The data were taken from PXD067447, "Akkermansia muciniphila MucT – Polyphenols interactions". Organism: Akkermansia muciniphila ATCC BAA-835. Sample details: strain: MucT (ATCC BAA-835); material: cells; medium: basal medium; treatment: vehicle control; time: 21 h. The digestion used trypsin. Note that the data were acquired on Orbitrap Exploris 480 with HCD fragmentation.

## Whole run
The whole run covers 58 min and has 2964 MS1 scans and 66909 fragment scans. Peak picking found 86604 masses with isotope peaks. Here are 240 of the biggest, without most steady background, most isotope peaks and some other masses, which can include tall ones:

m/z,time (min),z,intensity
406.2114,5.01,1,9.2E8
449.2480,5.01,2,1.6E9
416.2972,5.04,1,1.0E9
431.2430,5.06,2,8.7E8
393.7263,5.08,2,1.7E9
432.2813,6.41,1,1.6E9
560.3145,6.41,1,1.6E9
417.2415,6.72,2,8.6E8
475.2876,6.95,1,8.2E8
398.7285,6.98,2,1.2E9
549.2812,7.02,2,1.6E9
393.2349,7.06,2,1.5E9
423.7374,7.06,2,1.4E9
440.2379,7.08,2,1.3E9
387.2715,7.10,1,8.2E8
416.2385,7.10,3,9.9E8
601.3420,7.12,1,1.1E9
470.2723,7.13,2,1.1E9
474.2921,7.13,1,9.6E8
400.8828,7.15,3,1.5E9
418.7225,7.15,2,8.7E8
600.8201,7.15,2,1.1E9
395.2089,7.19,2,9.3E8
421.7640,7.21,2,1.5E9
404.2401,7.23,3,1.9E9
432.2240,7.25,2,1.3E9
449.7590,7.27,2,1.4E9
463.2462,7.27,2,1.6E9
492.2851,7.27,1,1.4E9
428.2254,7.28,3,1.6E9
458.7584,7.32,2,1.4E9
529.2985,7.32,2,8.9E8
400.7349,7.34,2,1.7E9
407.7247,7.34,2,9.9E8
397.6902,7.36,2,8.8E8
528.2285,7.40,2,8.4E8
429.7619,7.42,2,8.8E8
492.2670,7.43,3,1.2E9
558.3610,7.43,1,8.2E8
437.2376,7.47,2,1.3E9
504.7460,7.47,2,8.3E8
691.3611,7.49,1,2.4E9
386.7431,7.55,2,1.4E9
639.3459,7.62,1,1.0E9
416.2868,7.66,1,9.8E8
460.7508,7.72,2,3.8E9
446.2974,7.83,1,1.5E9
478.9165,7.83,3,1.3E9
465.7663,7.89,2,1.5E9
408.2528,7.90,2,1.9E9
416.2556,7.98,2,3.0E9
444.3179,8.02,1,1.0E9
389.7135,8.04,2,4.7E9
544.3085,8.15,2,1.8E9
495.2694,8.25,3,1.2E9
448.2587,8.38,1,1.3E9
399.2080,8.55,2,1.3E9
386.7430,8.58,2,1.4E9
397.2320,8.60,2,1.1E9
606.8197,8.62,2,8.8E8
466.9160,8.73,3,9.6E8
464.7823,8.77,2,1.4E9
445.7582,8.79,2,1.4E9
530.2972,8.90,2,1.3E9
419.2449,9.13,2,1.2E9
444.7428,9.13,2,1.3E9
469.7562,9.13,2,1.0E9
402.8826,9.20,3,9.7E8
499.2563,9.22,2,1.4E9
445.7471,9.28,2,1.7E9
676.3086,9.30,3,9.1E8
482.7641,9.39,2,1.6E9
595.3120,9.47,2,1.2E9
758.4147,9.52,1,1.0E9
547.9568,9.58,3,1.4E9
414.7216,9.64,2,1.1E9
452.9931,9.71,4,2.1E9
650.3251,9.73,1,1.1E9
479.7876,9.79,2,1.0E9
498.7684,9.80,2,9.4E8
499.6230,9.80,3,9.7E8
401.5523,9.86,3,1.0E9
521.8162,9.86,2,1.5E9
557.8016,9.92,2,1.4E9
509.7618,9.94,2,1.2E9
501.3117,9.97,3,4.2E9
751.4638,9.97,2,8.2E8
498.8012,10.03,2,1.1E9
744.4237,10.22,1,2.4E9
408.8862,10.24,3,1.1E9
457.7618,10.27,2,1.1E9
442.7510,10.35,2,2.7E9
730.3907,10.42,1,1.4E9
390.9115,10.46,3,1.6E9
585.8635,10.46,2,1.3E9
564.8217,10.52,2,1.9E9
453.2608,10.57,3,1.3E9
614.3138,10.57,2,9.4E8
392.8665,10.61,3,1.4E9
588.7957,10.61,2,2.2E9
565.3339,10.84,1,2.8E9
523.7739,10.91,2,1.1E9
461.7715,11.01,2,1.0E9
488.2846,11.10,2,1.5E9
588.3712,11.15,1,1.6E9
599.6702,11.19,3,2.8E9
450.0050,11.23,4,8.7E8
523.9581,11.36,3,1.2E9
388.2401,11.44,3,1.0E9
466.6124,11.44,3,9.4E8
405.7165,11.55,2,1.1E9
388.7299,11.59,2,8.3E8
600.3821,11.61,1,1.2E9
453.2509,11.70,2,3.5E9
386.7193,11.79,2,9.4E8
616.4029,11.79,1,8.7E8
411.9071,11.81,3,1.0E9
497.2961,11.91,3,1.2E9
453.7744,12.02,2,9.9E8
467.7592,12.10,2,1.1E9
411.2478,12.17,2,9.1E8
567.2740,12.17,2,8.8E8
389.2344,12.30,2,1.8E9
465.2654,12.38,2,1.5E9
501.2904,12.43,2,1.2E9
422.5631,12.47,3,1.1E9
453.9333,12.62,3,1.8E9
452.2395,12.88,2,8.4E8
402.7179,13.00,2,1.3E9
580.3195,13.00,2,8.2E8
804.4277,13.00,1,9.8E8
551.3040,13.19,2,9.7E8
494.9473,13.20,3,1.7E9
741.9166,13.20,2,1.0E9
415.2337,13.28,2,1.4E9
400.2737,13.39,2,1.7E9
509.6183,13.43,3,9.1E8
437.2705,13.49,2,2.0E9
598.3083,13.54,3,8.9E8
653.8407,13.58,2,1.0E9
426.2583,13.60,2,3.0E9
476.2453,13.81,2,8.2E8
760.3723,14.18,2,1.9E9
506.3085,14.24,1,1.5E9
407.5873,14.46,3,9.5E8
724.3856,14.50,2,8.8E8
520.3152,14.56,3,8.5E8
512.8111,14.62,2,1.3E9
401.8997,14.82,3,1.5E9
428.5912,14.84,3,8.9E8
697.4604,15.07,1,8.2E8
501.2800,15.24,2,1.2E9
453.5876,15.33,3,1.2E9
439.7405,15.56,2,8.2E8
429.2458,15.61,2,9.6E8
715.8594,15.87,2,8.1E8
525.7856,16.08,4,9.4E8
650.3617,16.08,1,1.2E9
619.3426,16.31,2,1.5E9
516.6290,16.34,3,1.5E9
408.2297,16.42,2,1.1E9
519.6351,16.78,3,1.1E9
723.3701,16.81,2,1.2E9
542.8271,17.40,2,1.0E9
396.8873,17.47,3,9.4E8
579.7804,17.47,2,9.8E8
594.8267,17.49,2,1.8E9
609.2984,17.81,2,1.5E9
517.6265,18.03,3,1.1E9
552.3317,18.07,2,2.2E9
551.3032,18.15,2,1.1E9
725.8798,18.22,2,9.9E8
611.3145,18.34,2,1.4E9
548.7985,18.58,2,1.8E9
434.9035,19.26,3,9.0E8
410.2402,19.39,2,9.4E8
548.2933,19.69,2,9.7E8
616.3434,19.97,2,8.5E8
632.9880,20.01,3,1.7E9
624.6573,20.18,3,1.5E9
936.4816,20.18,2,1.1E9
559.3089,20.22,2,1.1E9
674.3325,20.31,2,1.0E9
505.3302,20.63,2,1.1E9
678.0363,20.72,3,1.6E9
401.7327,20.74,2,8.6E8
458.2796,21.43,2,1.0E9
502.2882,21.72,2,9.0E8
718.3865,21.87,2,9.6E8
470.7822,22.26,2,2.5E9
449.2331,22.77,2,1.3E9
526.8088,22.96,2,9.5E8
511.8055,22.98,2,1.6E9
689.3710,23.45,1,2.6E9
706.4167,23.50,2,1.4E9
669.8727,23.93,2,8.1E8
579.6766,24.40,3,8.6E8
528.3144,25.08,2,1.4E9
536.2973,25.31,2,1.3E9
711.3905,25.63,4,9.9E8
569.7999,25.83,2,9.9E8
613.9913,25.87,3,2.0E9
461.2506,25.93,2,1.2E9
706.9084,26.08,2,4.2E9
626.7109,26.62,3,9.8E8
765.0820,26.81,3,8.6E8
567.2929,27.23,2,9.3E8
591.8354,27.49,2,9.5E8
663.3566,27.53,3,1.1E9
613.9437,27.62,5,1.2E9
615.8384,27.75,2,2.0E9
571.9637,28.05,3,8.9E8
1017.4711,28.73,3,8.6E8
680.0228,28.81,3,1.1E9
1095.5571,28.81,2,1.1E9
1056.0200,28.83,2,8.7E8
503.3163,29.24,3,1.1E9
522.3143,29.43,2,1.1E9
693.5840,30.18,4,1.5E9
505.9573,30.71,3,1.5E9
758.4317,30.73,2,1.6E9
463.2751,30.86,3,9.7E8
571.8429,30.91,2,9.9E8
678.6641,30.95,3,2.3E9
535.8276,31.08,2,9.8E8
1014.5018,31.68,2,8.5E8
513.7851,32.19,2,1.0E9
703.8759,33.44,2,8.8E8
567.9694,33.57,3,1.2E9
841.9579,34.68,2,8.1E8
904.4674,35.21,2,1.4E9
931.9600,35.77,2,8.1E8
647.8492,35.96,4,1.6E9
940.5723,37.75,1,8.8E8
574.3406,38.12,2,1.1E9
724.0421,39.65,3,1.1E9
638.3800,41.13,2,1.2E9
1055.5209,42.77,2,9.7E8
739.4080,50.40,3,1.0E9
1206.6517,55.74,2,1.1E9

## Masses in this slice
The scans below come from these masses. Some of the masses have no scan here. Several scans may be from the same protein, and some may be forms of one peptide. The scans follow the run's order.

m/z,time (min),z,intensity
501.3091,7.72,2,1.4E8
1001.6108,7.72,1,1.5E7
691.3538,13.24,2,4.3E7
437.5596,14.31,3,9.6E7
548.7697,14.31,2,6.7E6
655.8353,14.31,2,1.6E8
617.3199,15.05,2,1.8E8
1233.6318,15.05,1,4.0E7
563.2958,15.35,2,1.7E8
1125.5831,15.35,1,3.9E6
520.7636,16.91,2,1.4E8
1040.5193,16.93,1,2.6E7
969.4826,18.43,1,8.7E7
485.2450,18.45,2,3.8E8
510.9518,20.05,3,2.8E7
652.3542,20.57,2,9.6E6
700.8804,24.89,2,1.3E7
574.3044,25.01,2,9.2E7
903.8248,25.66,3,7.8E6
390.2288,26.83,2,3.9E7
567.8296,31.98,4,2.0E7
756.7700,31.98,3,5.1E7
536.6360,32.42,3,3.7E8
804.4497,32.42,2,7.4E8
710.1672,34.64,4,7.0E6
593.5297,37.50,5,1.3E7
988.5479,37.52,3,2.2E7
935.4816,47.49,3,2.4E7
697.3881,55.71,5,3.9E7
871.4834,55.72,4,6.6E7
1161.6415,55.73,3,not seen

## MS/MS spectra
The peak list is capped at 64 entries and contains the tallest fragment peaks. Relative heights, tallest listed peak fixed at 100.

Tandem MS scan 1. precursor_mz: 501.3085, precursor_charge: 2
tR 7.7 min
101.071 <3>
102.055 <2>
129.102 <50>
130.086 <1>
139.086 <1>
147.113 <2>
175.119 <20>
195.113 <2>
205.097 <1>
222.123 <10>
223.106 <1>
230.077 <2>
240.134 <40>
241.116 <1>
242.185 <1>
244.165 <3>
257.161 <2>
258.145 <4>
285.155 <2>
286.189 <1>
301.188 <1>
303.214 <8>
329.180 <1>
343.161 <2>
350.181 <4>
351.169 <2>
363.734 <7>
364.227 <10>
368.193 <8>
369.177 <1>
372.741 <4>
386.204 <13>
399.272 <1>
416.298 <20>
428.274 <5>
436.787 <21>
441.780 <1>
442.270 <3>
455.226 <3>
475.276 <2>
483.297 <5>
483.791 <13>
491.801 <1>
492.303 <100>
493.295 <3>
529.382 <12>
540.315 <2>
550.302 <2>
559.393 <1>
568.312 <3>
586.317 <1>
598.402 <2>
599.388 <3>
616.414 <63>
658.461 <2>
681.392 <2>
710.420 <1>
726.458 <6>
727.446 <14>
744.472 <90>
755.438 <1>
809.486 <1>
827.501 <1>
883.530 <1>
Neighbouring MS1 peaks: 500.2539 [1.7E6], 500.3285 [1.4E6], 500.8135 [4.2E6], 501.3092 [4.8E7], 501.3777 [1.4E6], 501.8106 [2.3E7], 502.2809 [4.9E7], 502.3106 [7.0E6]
Explained peaks:
Q immonium	101.071
a1	102.055
y1	175.119
b2-H2O	240.134
b2-NH3	241.116
internal LK	242.185
internal KQ	257.161
b2	258.145
y2-NH3	286.189
y2	303.214
internal QSI	329.180
y6-H2O++	363.734
y6-NH3++	364.227
b3-H2O	368.193
b3-NH3	369.177
y6++	372.741
b3	386.204
y3-NH3	399.272
y3	416.298
y7-NH3++	428.274
y7++	436.787
b4-H2O	455.226
precursor-H2O++	492.303
y4	529.382
b5-H2O	568.312
b5	586.317
y5-H2O	598.402
y5-NH3	599.388
y5	616.414
b6-H2O	681.392
y6-H2O	726.458
y6-NH3	727.446
y6	744.472
b7-H2O	809.486
b7	827.501
Putative peptide: EKQSILKR
Match confidence: 0.99

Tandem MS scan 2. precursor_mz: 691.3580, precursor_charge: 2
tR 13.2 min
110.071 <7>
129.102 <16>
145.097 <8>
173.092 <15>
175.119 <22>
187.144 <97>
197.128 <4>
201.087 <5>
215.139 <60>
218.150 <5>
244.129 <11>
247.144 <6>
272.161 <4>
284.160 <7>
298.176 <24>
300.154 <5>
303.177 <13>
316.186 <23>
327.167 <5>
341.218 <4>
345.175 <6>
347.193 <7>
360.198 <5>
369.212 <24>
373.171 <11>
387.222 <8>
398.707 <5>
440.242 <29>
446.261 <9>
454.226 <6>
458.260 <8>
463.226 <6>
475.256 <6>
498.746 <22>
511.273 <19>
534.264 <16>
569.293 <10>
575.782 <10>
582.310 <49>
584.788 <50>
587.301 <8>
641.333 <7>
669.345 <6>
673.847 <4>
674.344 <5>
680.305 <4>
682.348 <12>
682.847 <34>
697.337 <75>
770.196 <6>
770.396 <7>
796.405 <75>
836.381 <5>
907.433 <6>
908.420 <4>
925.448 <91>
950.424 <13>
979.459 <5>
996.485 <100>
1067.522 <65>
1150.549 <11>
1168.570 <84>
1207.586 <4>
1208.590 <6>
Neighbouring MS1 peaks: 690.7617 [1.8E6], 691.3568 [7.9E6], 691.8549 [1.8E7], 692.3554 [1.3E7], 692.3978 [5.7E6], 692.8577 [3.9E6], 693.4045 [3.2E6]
Explained peaks:
y1	175.119
a2	187.144
b2-H2O	197.128
b2	215.139
b3-H2O	284.160
y2	303.177
y3	360.198
precursor-H2O++	682.348
y6-NH3	836.381
y7-NH3	950.424
y9-NH3	1150.549
b10	1207.586
b10 M+1	1208.590
Putative peptide: LTSINC(pam)YRGQR
Match confidence: 0.40
Competing matches: anything else (confidence 0.60)

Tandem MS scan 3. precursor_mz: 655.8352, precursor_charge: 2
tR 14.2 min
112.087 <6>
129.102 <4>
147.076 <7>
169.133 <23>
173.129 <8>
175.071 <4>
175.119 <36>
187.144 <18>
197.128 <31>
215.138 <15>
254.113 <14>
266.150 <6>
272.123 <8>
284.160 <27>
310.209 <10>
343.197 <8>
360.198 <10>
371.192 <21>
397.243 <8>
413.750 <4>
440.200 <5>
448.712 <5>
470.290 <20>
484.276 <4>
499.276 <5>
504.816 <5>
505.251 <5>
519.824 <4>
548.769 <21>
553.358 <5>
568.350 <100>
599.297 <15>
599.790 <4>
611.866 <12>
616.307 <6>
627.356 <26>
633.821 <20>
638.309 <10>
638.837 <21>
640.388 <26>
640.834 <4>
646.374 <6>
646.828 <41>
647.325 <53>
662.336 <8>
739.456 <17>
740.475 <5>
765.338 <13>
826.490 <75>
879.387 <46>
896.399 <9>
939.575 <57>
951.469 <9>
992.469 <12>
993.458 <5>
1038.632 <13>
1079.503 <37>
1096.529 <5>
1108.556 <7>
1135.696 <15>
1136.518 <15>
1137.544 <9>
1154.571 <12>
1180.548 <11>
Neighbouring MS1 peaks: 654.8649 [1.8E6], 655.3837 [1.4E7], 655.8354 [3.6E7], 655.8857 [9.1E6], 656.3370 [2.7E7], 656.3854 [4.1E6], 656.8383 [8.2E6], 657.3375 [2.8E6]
Explained peaks:
R-NH3 immonium	112.087
y1	175.119
a2	187.144
b2-H2O	197.128
b2	215.138
b3-H2O	284.160
y3	360.198
b4-H2O	397.243
y7-NH3++	440.200
y7++	448.712
y4-NH3	499.276
y8++	505.251
y9++	548.769
y10++	599.297
precursor-H2O++	646.828
precursor-NH3++	647.325
y5-NH3	662.336
y6-NH3	765.338
y7-NH3	879.387
b8	951.469
y8-NH3	992.469
y9-NH3	1079.503
y9	1096.529
y10-NH3	1180.548
Putative peptide: LTSINCYRGQR
Match confidence: 0.99
Looks chimeric with: SSPVISVSHLKR, 2+, precursor 655.38. Ions: b2 175.071, b3 272.123, b4 371.192, b5 484.276, y4 553.358, y5 640.388, y6 739.456, y7 826.490, y8 939.575, y9 1038.632, y10 1135.696

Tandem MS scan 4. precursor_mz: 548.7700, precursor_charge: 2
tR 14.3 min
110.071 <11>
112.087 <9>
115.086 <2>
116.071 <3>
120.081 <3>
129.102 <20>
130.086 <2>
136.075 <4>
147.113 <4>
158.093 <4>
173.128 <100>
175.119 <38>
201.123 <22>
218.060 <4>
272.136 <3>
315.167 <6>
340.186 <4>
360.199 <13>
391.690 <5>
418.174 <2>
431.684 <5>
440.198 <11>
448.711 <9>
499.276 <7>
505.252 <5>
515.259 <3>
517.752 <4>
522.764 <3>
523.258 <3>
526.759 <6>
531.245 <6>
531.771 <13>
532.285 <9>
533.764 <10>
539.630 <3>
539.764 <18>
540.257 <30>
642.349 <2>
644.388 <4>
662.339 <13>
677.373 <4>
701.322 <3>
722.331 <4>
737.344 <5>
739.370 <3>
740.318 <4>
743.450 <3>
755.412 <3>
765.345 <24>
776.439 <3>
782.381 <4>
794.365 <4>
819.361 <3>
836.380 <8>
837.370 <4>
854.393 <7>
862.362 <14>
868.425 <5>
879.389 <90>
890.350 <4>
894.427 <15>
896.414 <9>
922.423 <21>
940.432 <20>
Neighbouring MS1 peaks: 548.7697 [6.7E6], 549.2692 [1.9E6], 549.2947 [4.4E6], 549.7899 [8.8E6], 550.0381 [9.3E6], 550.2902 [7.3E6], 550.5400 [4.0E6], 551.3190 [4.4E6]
Compared with scan 3, the neutral mass is about 214.13 Da lighter. The two peak together, so the shorter may have broken off the longer in the ion source. Shared peaks include that scan's y1, y3, y7++ and y8++. Shifted by that mass: that scan's b8 to 737.344 (b6 here).
Explained peaks:
R-NH3 immonium	112.087
Y immonium	136.075
y1-NH3	158.093
a2	173.128
y1	175.119
b2	201.123
internal NC	218.060
b3	315.167
y5++	340.186
y3	360.199
y6++	391.690
b4	418.174
y7-NH3++	440.198
y7++	448.711
y4-NH3	499.276
y8++	505.252
precursor-H2O++	539.764
precursor-NH3++	540.257
y5-NH3	662.339
b6	737.344
y6-NH3	765.345
y6	782.381
b7	794.365
y7-NH3	879.389
a8	894.427
y7	896.414
b8	922.423
Putative peptide: SINCYRGQR
Match confidence: 0.99

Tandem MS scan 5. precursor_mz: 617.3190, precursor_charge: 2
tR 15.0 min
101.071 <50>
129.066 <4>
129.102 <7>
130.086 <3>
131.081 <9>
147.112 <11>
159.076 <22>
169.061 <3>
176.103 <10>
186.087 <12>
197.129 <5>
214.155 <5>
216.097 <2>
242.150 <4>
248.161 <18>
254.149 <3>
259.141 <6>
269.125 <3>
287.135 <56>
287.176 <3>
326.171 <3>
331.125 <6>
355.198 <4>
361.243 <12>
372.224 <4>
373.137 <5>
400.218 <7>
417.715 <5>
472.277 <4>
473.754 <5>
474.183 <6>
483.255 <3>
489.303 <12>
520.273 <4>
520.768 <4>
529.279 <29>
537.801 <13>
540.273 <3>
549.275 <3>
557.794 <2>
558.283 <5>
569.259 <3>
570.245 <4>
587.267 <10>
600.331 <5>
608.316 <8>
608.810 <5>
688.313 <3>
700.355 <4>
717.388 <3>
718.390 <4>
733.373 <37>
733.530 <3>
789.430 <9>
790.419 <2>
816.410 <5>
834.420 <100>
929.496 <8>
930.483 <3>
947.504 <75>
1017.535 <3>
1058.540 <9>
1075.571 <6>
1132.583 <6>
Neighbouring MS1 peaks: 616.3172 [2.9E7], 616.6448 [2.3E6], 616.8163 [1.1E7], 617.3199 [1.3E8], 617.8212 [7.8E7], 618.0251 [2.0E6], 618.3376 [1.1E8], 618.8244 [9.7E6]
Explained peaks:
Q immonium	101.071
y1-H2O	129.102
y1-NH3	130.086
a2	131.081
y1	147.112
b2	159.076
internal GQ	186.087
internal QL-CO	214.155
internal QL	242.150
y2	248.161
a3	259.141
b3-H2O	269.125
b3	287.135
y3	361.243
a4	372.224
internal DEQ	373.137
b4	400.218
y7++	417.715
y4-NH3	472.277
internal TDEQ	474.183
b5-H2O	483.255
y4	489.303
y9-H2O++	529.279
y10-H2O++	557.794
y10-NH3++	558.283
y5-H2O	600.331
precursor-H2O++	608.316
precursor-NH3++	608.810
y6	733.373
y7-H2O	816.410
y7	834.420
y8-H2O	929.496
y8-NH3	930.483
y8	947.504
y9-NH3	1058.540
y9	1075.571
y10	1132.583
Putative peptide: TGQLTDEQLTK
Match confidence: 0.99

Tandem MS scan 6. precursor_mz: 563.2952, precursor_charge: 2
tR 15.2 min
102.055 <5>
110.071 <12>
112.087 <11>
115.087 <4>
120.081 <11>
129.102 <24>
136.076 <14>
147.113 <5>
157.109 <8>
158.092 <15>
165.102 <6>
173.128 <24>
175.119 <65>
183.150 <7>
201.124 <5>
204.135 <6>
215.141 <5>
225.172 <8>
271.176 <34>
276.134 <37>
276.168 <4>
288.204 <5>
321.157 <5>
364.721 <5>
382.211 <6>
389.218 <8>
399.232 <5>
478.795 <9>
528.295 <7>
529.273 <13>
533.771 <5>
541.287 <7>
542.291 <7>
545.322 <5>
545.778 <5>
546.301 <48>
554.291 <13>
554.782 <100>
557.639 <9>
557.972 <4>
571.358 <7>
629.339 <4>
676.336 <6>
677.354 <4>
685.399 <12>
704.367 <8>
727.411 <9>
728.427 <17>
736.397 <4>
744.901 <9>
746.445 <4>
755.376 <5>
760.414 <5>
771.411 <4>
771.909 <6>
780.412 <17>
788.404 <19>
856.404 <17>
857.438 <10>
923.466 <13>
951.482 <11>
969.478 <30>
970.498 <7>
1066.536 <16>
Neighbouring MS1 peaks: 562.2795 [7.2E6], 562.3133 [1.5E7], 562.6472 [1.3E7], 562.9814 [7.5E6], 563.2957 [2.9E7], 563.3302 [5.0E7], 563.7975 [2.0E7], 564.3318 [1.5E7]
Explained peaks:
R-NH3 immonium	112.087
Y immonium	136.076
y1-H2O	157.109
y1-NH3	158.092
y1	175.119
y2-NH3	321.157
precursor-H2O++	554.291
precursor-NH3++	554.782
b5	571.358
b6	685.399
a7	760.414
b7	788.404
y7	856.404
b8	951.482
y8	969.478
Putative peptide: RLTSINCYR
Match confidence: 0.99

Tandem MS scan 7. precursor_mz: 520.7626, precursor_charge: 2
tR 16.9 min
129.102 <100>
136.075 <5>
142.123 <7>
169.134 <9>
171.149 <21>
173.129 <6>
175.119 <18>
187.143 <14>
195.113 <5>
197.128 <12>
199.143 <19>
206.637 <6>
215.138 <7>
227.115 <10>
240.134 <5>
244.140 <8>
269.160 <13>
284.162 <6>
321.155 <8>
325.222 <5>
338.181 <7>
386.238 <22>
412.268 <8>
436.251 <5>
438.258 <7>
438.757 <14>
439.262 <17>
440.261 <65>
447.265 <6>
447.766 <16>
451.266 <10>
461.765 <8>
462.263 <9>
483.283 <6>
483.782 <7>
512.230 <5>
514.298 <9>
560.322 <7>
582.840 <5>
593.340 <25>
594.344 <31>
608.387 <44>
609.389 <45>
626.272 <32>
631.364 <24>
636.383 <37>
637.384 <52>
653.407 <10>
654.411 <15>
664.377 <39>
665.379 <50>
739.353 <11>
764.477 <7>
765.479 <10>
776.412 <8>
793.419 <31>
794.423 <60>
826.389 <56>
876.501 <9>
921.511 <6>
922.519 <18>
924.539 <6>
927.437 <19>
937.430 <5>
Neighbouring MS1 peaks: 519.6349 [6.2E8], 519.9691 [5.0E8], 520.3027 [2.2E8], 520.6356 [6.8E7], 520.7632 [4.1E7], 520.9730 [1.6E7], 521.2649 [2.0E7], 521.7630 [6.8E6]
Compared with scan 3, the neutral mass is about 270.15 Da lighter. Shared peaks include that scan's b2 and y1. Shifted by that mass: scan 3's y9 to 826.389 (y6 here).
Explained peaks:
Y immonium	136.075
y1	175.119
a2	187.143
b2-H2O	197.128
b2	215.138
b3-H2O	284.162
y2-NH3	321.155
y2	338.181
y3	512.230
y4	626.272
y5	739.353
y6	826.389
y7	927.437
Putative peptide: LTSINC(pam)YR
Match confidence: 0.90

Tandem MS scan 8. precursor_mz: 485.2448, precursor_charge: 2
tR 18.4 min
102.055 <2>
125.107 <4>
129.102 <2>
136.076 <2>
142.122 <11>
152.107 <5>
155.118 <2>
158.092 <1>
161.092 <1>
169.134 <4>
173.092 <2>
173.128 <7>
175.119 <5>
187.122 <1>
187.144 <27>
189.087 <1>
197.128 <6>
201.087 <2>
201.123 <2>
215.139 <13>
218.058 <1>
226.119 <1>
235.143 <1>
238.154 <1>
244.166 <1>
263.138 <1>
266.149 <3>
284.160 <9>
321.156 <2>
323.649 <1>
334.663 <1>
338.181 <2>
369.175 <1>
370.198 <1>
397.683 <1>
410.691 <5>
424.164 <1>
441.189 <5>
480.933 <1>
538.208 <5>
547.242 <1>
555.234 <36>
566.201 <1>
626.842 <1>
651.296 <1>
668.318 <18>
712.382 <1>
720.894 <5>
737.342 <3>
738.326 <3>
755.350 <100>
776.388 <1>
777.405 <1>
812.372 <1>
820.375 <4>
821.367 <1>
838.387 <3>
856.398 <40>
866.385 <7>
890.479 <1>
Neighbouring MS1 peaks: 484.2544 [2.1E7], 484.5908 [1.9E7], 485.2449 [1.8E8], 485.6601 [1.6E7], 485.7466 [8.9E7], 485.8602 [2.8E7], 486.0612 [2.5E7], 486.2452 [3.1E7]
Relative to scan 7, the neutral mass is about 71.04 Da lighter. Shared peaks include that scan's b2, y1 and y2. Moved by the same mass: scan 7's y3 to 441.189, y4 to 555.234, y5 to 668.318, y6 to 755.350, y7 to 856.398.
Explained peaks:
Y immonium	136.076
y1-NH3	158.092
internal TS-CO	161.092
internal SI-CO	173.128
y1	175.119
a2	187.144
internal TS	189.087
b2-H2O	197.128
internal SI	201.123
b2	215.139
internal NC	218.058
b3-H2O	284.160
y2-NH3	321.156
y5++	334.663
y2	338.181
y6-H2O++	369.175
y3-NH3	424.164
y3	441.189
y4-NH3	538.208
y4	555.234
y5-NH3	651.296
y5	668.318
y6-H2O	737.342
y6-NH3	738.326
y6	755.350
y7-H2O	838.387
y7	856.398
Putative peptide: LTSINCYR
Match confidence: 0.99

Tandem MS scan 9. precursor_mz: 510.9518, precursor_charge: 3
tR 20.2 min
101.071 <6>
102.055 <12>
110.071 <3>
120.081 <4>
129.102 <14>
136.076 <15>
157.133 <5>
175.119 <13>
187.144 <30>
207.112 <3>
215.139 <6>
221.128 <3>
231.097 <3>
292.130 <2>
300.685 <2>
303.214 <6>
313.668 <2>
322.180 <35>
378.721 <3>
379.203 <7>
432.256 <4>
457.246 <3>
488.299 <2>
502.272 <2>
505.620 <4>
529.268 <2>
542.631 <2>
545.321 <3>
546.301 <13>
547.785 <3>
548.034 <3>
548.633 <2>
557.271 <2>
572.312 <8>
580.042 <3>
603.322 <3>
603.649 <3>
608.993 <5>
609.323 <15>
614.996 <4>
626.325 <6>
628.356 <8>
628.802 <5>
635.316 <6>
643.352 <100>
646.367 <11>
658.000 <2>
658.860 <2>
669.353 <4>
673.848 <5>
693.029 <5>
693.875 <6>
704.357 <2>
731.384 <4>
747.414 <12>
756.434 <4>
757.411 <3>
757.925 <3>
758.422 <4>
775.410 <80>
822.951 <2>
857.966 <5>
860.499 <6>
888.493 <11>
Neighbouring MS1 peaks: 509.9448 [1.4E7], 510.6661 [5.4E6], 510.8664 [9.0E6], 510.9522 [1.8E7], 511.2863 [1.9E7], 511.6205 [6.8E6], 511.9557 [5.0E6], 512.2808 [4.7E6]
Explained peaks:
E immonium	102.055
F immonium	120.081
y1	175.119
internal TE	231.097
y2	303.214
y5-NH3++	313.668
y5++	322.180
y6++	378.721
b7-H2O++	379.203
y3	432.256
b4	488.299
y4-NH3	529.268
b5	545.321
y4	546.301
y5-NH3	626.325
b6-H2O	628.356
y5	643.352
b6	646.367
a7	747.414
y6	756.434
b7	775.410
a8	860.499
b8	888.493
Putative peptide: ARLFGTEIPNEKR
Match confidence: 0.99

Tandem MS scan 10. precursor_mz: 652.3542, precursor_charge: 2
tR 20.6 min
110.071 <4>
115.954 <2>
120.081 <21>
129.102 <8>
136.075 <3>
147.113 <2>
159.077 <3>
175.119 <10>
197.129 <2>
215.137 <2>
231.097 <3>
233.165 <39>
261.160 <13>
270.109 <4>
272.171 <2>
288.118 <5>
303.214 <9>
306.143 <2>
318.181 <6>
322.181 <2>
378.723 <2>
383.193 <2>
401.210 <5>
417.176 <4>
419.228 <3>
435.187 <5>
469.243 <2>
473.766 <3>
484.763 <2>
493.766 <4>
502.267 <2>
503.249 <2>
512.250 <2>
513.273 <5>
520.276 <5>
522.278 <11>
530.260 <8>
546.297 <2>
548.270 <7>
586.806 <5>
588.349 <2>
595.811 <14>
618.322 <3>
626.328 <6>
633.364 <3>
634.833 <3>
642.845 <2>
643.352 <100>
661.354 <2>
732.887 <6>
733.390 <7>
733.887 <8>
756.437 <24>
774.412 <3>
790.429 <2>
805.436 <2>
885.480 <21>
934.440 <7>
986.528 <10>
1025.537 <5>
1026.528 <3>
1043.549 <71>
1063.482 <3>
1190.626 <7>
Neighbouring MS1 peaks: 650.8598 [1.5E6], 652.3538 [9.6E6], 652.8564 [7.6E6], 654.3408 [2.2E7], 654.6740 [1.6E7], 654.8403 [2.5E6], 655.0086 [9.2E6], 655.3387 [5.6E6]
Relative to scan 9, the neutral mass is about 227.14 Da lighter. Shared peaks include that scan's y1, y2, y4, y5, y5++, y6 and y6++. Shifted by that mass: that scan's b4 to 261.160 (b2 here), b5 to 318.181 (b3 here), b6 to 419.228 (b4 here), b7 to 548.270 (b5 here), b8 to 661.354 (b6 here).
Explained peaks:
F immonium	120.081
internal GT	159.077
y1	175.119
internal TE	231.097
a2	233.165
b2	261.160
internal GTE-H2O	270.109
internal GTE	288.118
y2	303.214
internal FGT	306.143
b3	318.181
y5++	322.181
y6++	378.723
b4	419.228
internal FGTE	435.187
internal PNEK	469.243
y8-H2O++	484.763
y8++	493.766
y9-H2O++	513.273
a5	520.276
y9++	522.278
b5-H2O	530.260
y4	546.297
b5	548.270
y10-H2O++	586.806
y10++	595.811
y5-NH3	626.328
a6	633.364
y5	643.352
b6	661.354
y6	756.437
y7	885.480
y8	986.528
y9-H2O	1025.537
y9-NH3	1026.528
y9	1043.549
y10	1190.626
Putative peptide: LFGTEIPNEKR
Match confidence: 0.99
Looks chimeric with: AGLEGCGVVQESR, 2+, precursor 652.82. Ions: y5 618.322, y7 774.412, y9 934.440, y10 1063.482

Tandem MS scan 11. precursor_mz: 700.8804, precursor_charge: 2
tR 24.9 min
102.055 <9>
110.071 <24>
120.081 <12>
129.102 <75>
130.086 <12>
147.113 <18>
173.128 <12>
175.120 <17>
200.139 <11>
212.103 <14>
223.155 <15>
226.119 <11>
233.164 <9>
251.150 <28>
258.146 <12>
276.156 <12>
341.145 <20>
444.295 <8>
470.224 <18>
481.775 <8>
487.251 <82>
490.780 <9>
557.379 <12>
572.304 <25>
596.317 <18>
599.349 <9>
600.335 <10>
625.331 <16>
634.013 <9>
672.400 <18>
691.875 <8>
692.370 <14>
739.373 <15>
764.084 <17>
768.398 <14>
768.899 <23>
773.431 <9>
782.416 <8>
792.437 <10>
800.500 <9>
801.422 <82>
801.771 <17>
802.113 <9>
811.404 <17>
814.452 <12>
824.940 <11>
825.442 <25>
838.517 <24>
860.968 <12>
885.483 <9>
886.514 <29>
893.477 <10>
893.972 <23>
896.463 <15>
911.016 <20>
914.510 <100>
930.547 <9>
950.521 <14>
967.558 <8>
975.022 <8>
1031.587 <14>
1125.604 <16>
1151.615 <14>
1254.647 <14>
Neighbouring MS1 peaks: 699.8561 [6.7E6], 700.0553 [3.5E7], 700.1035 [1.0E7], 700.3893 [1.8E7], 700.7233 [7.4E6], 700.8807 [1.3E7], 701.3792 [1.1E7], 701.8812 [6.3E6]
Explained peaks:
E immonium	102.055
F immonium	120.081
y1-H2O	129.102
y1-NH3	130.086
y1	147.113
y2-H2O	258.146
y2	276.156
internal PNE	341.145
y4-NH3	470.224
y4	487.251
y5	600.335
precursor-H2O++	691.875
precursor-NH3++	692.370
a7	773.431
b7	801.422
a8	886.514
b8	914.510
b10	1125.604
b11	1254.647
Putative peptide: (+26)-ARLFGTEIPNEK
Match confidence: 0.30
Competing matches: anything else (confidence 0.70)

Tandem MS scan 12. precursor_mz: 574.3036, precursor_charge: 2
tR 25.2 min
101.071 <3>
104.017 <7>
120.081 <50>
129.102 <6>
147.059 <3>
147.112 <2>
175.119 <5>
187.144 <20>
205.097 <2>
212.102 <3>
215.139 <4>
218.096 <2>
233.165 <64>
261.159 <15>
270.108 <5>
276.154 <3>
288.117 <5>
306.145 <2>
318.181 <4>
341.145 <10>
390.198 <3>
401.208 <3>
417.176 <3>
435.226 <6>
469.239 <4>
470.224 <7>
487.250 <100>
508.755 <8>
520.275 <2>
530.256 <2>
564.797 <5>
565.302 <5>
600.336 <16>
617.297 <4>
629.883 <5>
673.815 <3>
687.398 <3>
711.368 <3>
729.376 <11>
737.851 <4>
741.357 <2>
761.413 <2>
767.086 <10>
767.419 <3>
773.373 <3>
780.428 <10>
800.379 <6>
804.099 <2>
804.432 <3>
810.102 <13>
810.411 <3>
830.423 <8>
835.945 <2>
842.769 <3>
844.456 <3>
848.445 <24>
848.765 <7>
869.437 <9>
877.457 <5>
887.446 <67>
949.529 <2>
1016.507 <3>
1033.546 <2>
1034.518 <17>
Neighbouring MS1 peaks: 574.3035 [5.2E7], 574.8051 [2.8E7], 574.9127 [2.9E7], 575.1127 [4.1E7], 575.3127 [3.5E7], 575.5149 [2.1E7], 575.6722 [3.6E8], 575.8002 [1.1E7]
Relative to scan 10, the neutral mass is about 156.10 Da lighter. Shared peaks include scan 10's b2 and b3. Shifted by that mass: scan 10's y2 to 147.112 (y1 here), y4 to 390.198 (y3 here), y5 to 487.250 (y4 here), y6 to 600.336 (y5 here), y7 to 729.376 (y6 here).
Explained peaks:
F immonium	120.081
y1-H2O	129.102
y1	147.112
internal FG	205.097
internal PN	212.102
a2	233.165
b2	261.159
internal GTE-H2O	270.108
y2	276.154
internal GTE	288.117
internal FGT	306.145
b3	318.181
internal PNE	341.145
y3	390.198
y8-H2O++	435.226
y4-H2O	469.239
y4-NH3	470.224
y4	487.250
y9-H2O++	508.755
b5-H2O	530.256
precursor-H2O++	565.302
y5	600.336
y6-H2O	711.368
y6	729.376
y7	830.423
y8-H2O	869.437
y8	887.446
y9-H2O	1016.507
y9	1034.518
Putative peptide: LFGTEIPNEK
Match confidence: 0.99

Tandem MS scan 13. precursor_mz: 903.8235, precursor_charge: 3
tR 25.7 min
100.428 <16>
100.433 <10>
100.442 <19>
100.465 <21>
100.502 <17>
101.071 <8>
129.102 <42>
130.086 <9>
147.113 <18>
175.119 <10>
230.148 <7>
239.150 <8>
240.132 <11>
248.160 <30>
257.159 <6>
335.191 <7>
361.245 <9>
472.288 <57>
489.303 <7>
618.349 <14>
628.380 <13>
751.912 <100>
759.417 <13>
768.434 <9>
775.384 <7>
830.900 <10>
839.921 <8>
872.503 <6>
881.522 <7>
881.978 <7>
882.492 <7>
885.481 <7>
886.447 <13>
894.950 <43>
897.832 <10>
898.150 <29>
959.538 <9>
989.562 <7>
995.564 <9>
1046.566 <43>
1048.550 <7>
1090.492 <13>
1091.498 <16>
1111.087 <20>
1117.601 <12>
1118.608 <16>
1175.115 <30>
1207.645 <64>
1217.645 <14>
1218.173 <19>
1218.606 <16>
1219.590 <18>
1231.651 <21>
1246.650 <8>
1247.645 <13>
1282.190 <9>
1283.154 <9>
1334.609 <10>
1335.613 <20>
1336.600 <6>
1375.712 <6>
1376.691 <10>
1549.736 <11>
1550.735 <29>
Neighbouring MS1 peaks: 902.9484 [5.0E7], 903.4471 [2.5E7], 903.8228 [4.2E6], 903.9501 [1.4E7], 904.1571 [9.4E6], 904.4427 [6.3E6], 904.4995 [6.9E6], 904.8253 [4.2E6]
Compared with scan 5, the neutral mass is about 1475.83 Da heavier. The peaks in common include that scan's y1, y2, y3 and y4.
Explained peaks:
Q immonium	101.071
y1-H2O	129.102
y1-NH3	130.086
y1	147.113
y2-H2O	230.148
y2	248.160
y3	361.245
y4	489.303
y5	618.349
y13++	751.912
b7	768.434
b8	881.522
b16++	881.978
precursor-H2O+++	897.832
precursor-NH3+++	898.150
b9	995.564
b19++	1046.566
b20++	1111.087
b21++	1175.115
b11	1207.645
b22++	1231.651
b23++	1282.190
Putative peptide: RILEQAGINPDIRTGQLTDEQLTK
Match confidence: 0.90

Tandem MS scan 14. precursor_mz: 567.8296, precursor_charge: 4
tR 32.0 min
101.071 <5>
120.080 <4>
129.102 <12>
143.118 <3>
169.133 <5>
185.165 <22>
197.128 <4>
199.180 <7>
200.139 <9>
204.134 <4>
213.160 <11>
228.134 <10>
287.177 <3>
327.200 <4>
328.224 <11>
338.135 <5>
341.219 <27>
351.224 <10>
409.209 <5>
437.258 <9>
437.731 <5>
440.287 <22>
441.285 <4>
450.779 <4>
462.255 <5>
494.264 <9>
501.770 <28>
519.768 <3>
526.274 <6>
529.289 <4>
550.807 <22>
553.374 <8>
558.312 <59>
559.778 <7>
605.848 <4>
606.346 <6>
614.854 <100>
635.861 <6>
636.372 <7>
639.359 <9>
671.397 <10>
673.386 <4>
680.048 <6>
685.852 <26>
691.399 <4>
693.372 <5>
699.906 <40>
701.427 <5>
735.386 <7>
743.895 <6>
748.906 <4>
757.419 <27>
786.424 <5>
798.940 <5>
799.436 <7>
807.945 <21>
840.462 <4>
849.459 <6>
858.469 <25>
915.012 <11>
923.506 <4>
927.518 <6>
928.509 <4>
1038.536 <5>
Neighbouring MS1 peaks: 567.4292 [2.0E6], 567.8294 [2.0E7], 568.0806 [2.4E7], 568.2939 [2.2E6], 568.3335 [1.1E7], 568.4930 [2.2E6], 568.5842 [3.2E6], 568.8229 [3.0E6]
Explained peaks:
Q immonium	101.071
y1-H2O	129.102
a2	185.165
internal VQ-CO	200.139
b2	213.160
internal VQ	228.134
internal VQV	327.200
b3	341.219
y5++	351.224
b4	440.287
y8++	501.770
b5	553.374
y9++	558.312
y10-H2O++	605.848
y10-NH3++	606.346
y10++	614.854
y11++	671.397
y12-NH3++	691.399
y12++	699.906
y13-NH3++	748.906
y13++	757.419
y14-H2O++	798.940
y6-NH3	799.436
y14++	807.945
y15-H2O++	849.459
y15++	858.469
y16++	915.012
b9	927.518
Putative peptide: IVQVITTDGILIEGDLRREK
Match confidence: 0.99

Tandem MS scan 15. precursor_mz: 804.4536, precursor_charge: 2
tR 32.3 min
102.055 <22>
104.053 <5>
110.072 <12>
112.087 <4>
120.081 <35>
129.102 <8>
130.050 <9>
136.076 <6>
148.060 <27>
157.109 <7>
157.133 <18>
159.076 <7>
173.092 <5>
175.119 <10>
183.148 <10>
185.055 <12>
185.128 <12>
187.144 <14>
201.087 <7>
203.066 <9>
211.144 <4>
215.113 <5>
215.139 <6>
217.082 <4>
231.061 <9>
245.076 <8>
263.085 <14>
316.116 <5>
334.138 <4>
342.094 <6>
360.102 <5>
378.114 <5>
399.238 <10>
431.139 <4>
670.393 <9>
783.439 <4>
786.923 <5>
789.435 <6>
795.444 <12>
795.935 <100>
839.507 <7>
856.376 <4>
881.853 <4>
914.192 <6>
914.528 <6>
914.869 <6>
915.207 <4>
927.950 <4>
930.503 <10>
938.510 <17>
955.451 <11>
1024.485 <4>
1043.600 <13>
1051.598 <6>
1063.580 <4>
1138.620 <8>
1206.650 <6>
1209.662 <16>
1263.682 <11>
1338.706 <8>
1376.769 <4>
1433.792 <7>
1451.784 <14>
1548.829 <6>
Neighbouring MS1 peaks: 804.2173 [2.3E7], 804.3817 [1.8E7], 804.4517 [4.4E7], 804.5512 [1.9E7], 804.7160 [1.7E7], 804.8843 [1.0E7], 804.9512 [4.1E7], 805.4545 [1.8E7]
Explained peaks:
E immonium	102.055
R-NH3 immonium	112.087
Y immonium	136.076
y1-H2O	157.109
internal AS	159.076
internal EA-CO	173.092
y1	175.119
internal LP-CO	183.148
internal EA	201.087
internal LP	211.144
y2-NH3	215.113
b3	399.238
b6	670.393
precursor-H2O++	795.444
precursor-NH3++	795.935
b8	930.503
y8	938.510
b9	1043.600
y9	1051.598
y10	1138.620
b10	1206.650
y11	1209.662
b11	1263.682
y12	1338.706
b12	1376.769
b13	1433.792
y13	1451.784
Putative peptide: RIEASLPYIYGIGR
Match confidence: 0.99

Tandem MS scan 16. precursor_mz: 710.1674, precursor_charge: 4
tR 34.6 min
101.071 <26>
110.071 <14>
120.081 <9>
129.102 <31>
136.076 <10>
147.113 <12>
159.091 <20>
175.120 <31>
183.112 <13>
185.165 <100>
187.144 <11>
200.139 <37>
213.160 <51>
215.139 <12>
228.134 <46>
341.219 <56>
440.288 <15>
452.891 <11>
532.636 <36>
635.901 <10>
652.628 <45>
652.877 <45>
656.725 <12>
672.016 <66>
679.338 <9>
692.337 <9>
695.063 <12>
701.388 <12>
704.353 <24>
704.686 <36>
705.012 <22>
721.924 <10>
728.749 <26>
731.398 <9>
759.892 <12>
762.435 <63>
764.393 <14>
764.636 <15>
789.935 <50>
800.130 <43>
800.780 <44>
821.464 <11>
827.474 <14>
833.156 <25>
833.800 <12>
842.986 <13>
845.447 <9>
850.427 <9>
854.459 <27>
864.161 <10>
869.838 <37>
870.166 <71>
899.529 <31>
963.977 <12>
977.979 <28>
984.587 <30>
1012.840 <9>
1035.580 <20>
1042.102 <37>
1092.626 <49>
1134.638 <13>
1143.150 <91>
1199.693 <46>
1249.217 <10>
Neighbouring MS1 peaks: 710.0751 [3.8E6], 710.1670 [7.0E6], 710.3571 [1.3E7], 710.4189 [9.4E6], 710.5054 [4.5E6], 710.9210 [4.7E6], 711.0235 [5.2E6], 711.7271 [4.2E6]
Relative to scan 14, the neutral mass is about 569.35 Da heavier. The peaks in common include that scan's b2, b3 and b4. Shifted by that mass, divided by the ion's charge: that scan's y5++ to 635.901 (y10++ here), y9++ to 842.986 (y14++ here), y10++ to 899.529 (y15++ here), y12++ to 984.587 (y17++ here), y13++ to 1042.102 (y18++ here).
Explained peaks:
Q immonium	101.071
y1-H2O	129.102
y1	147.113
a2	185.165
y3++	187.144
internal VQ-CO	200.139
b2	213.160
internal IT	215.139
internal VQ	228.134
b3	341.219
b4	440.288
y10++	635.901
y17+++	656.725
y18+++	695.063
y12++	721.924
y19+++	728.749
y20+++	762.435
y21+++	800.130
y22+++	833.156
y14++	842.986
y15++	899.529
y17++	984.587
y18++	1042.102
y19++	1092.626
y20-NH3++	1134.638
y20++	1143.150
y21++	1199.693
y22++	1249.217
Putative peptide: IVQVITTDGILIEGDLRREKQSILK
Match confidence: 0.99

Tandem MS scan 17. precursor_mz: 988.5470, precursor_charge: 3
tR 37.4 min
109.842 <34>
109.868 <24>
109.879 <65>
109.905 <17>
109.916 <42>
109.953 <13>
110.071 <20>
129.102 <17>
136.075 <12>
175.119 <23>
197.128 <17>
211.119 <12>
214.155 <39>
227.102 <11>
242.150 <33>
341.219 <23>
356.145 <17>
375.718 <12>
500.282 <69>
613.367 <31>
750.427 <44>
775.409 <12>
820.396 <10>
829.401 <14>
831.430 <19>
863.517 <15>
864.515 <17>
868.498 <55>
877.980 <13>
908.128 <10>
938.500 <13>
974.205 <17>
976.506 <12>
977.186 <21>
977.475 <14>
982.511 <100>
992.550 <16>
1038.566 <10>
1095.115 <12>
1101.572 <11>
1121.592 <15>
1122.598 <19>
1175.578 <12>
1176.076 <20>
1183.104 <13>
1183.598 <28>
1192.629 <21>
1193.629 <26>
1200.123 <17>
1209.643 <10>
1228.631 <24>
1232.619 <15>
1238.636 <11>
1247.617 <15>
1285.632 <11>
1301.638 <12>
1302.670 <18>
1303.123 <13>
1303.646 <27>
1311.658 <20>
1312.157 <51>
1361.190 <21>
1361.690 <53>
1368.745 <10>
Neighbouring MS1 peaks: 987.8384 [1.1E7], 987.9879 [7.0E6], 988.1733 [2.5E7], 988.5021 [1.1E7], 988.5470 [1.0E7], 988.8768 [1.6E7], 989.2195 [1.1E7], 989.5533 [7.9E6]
Against scan 9, the neutral mass is about 1432.79 Da heavier. Recurring here: scan 9's b7 and y1. Shifted by that mass, divided by the ion's charge: that scan's y5++ to 1038.566 (y18++ here), y6++ to 1095.115 (y19++ here).
Explained peaks:
Y immonium	136.075
y1	175.119
b2-NH3	211.119
b7	775.409
y15++	868.498
b15++	877.980
y8	938.500
y18++	1038.566
y19++	1095.115
y10-NH3	1121.592
y10-NH3 M+1	1122.598
y11-NH3	1192.629
y11-NH3 M+1	1193.629
b11	1228.631
y24++	1368.745
Putative peptide: ARLFGTEIPNEKRIEASLPYIYGIGR
Match confidence: 0.90
Looks chimeric with: QLVQEYGREPTPEEIAEEIHLPVER, 3+, precursor 987.84. Ions: b2 242.150, b3 341.219, y4 500.282, y5 613.367, y6 750.427, y8 992.550

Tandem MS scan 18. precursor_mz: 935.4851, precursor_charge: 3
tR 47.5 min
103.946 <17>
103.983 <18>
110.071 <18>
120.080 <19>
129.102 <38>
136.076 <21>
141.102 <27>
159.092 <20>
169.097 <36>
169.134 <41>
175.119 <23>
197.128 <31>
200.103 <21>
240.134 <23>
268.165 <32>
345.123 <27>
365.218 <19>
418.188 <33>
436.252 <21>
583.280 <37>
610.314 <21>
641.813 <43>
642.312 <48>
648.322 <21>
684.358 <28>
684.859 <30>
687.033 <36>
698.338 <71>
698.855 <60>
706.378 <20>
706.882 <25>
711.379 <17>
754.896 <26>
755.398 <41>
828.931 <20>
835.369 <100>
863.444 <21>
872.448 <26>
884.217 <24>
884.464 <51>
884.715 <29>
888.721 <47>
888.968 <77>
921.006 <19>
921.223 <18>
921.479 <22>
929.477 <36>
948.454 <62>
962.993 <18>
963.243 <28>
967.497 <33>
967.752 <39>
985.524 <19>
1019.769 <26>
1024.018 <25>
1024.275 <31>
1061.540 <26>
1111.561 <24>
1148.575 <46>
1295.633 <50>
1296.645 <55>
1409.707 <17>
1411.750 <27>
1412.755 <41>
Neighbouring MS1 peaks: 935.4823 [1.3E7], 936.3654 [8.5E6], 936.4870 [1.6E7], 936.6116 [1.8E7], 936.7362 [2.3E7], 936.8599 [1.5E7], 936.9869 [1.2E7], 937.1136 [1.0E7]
Explained peaks: no ion series assigned
Putative peptide: unknown

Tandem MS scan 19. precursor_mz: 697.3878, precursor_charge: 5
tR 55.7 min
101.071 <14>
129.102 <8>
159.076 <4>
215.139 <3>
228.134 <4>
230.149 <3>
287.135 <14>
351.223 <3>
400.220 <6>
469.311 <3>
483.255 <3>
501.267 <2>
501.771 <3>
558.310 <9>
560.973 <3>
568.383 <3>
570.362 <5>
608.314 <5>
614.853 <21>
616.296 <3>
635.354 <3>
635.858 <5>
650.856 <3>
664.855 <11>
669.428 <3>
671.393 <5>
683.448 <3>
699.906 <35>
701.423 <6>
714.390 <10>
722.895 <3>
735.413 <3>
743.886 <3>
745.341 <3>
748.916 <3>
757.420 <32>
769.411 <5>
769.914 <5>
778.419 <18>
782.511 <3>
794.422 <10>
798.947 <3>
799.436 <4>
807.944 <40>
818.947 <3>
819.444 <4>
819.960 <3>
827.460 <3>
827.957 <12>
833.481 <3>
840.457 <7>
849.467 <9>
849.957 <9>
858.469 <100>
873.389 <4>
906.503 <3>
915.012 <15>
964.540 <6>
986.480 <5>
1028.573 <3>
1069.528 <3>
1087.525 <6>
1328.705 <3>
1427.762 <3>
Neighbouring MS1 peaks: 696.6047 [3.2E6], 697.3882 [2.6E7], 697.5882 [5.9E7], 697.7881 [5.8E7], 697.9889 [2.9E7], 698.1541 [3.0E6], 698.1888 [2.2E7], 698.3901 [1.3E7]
Relative to scan 14, the neutral mass is about 1214.61 Da heavier. Recurring here: that scan's y9++, y10++, y11++, y12++, y13++, y14++, y15++ and y16++. Moved by the same mass: that scan's b2 to 1427.762 (b13 here).
Explained peaks:
Q immonium	101.071
y1-H2O	129.102
b2	159.076
internal LT	215.139
internal VQ	228.134
internal TK	230.149
b3	287.135
y5++	351.223
b4	400.220
internal KIVQ	469.311
b5-H2O	483.255
b5	501.267
y8++	501.771
y9++	558.310
b11++	608.314
y10++	614.853
b6	616.296
b12++	664.855
y11++	671.393
y12++	699.906
b13++	714.390
b7	745.341
y13-NH3++	748.916
y13++	757.420
b14-H2O++	769.411
b14-NH3++	769.914
b14++	778.419
y14-H2O++	798.947
y6-NH3	799.436
y14++	807.944
b15-H2O++	818.947
b15-NH3++	819.444
b15++	827.957
y15-H2O++	849.467
y15-NH3++	849.957
y15++	858.469
b8	873.389
y16-NH3++	906.503
y16++	915.012
y17++	964.540
b9	986.480
y18++	1028.573
b10-H2O	1069.528
b10	1087.525
b12	1328.705
b13	1427.762
Putative peptide: TGQLTDEQLTKIVQVITTDGILIEGDLRREK
Match confidence: 0.99

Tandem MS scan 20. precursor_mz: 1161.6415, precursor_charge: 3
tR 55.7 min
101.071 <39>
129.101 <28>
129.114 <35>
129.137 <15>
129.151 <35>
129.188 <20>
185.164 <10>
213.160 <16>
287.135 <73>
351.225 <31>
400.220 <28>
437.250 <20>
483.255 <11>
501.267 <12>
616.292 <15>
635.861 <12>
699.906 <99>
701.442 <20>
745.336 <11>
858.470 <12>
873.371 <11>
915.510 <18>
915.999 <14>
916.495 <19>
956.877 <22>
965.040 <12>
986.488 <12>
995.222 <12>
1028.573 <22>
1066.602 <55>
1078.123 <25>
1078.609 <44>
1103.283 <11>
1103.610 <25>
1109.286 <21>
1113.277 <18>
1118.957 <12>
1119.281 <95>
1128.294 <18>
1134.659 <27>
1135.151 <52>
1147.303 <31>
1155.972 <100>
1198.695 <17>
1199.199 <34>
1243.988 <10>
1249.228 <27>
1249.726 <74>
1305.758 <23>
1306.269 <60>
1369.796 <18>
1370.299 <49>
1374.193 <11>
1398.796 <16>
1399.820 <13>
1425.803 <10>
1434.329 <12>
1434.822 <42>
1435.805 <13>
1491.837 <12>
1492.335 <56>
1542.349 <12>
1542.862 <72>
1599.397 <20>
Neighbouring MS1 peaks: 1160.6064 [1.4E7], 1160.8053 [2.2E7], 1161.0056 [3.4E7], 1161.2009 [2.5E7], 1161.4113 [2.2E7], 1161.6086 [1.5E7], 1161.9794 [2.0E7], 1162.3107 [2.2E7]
The same neutral mass as scan 19, in a different charge state and at about the same time. The peaks in common include scan 19's b5, b6, b7, b9, y5++, y12++, y15++ and y18++.
Explained peaks:
Q immonium	101.071
y1-H2O	129.101
R immonium	129.114
b3	287.135
y5++	351.225
b4	400.220
y7++	437.250
b5-H2O	483.255
b5	501.267
b6	616.292
y12++	699.906
y5	701.442
b7	745.336
y15++	858.470
b9	986.488
y18++	1028.573
y19++	1078.123
y20++	1134.659
y20++ M+1	1135.151
precursor-NH3+++	1155.972
y21++	1198.695
y21++ M+1	1199.199
y22++	1249.228
y22++ M+1	1249.726
y23++	1305.758
y23++ M+1	1306.269
y24++	1369.796
y24++ M+1	1370.299
y12	1398.796
y25-NH3++	1425.803
y25++	1434.329
y26++	1491.837
y27++	1542.349
Putative peptide: TGQLTDEQLTKIVQVITTDGILIEGDLRREK
Match confidence: 0.99

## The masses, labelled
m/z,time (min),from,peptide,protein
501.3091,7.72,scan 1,EKQSILKR,rpsM
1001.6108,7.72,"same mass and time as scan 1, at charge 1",EKQSILKR,rpsM
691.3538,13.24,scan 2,LTSINC(pam)YRGQR (only a guess),"rpsM, if the peptide is right"
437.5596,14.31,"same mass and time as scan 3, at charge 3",LTSINCYRGQR,rpsM
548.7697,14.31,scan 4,SINCYRGQR,rpsM
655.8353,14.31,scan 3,LTSINCYRGQR,rpsM
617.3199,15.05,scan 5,TGQLTDEQLTK,rpsM
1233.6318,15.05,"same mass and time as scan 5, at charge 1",TGQLTDEQLTK,rpsM
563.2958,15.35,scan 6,RLTSINCYR,rpsM
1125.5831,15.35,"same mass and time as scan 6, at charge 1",RLTSINCYR,rpsM
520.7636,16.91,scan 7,LTSINC(pam)YR,rpsM
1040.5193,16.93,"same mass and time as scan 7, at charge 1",LTSINC(pam)YR,rpsM
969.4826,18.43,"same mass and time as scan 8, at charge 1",LTSINCYR,rpsM
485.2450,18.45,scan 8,LTSINCYR,rpsM
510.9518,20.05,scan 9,ARLFGTEIPNEKR,rpsM
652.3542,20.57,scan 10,LFGTEIPNEKR,rpsM
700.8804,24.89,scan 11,(+26)-ARLFGTEIPNEK (only a guess),"rpsM, if the peptide is right"
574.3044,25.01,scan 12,LFGTEIPNEK,rpsM
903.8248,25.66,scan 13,RILEQAGINPDIRTGQLTDEQLTK,rpsM
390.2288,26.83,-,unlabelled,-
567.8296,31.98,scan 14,IVQVITTDGILIEGDLRREK,rpsM
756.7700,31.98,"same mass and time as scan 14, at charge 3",IVQVITTDGILIEGDLRREK,rpsM
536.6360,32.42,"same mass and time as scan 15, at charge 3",RIEASLPYIYGIGR,rpsM
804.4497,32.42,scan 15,RIEASLPYIYGIGR,rpsM
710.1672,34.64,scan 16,IVQVITTDGILIEGDLRREKQSILK,rpsM
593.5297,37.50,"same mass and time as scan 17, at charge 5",ARLFGTEIPNEKRIEASLPYIYGIGR,rpsM
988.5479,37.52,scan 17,ARLFGTEIPNEKRIEASLPYIYGIGR,rpsM
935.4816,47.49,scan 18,unlabelled,-
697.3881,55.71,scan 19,TGQLTDEQLTKIVQVITTDGILIEGDLRREK,rpsM
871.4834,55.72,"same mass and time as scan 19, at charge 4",TGQLTDEQLTKIVQVITTDGILIEGDLRREK,rpsM
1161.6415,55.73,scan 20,TGQLTDEQLTKIVQVITTDGILIEGDLRREK,rpsM

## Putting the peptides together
- Scans 1, 3, 4, 5, 6, 7, 8, 9, 10, 12, 13, 14, 15, 16, 17, 19 and 20: 15 peptides of Small ribosomal subunit protein uS13 (rpsM, B2UNG5). These scans cover residues 2-27 and 32-92 of its 125 residues. Scans 2 and 11 may belong here too.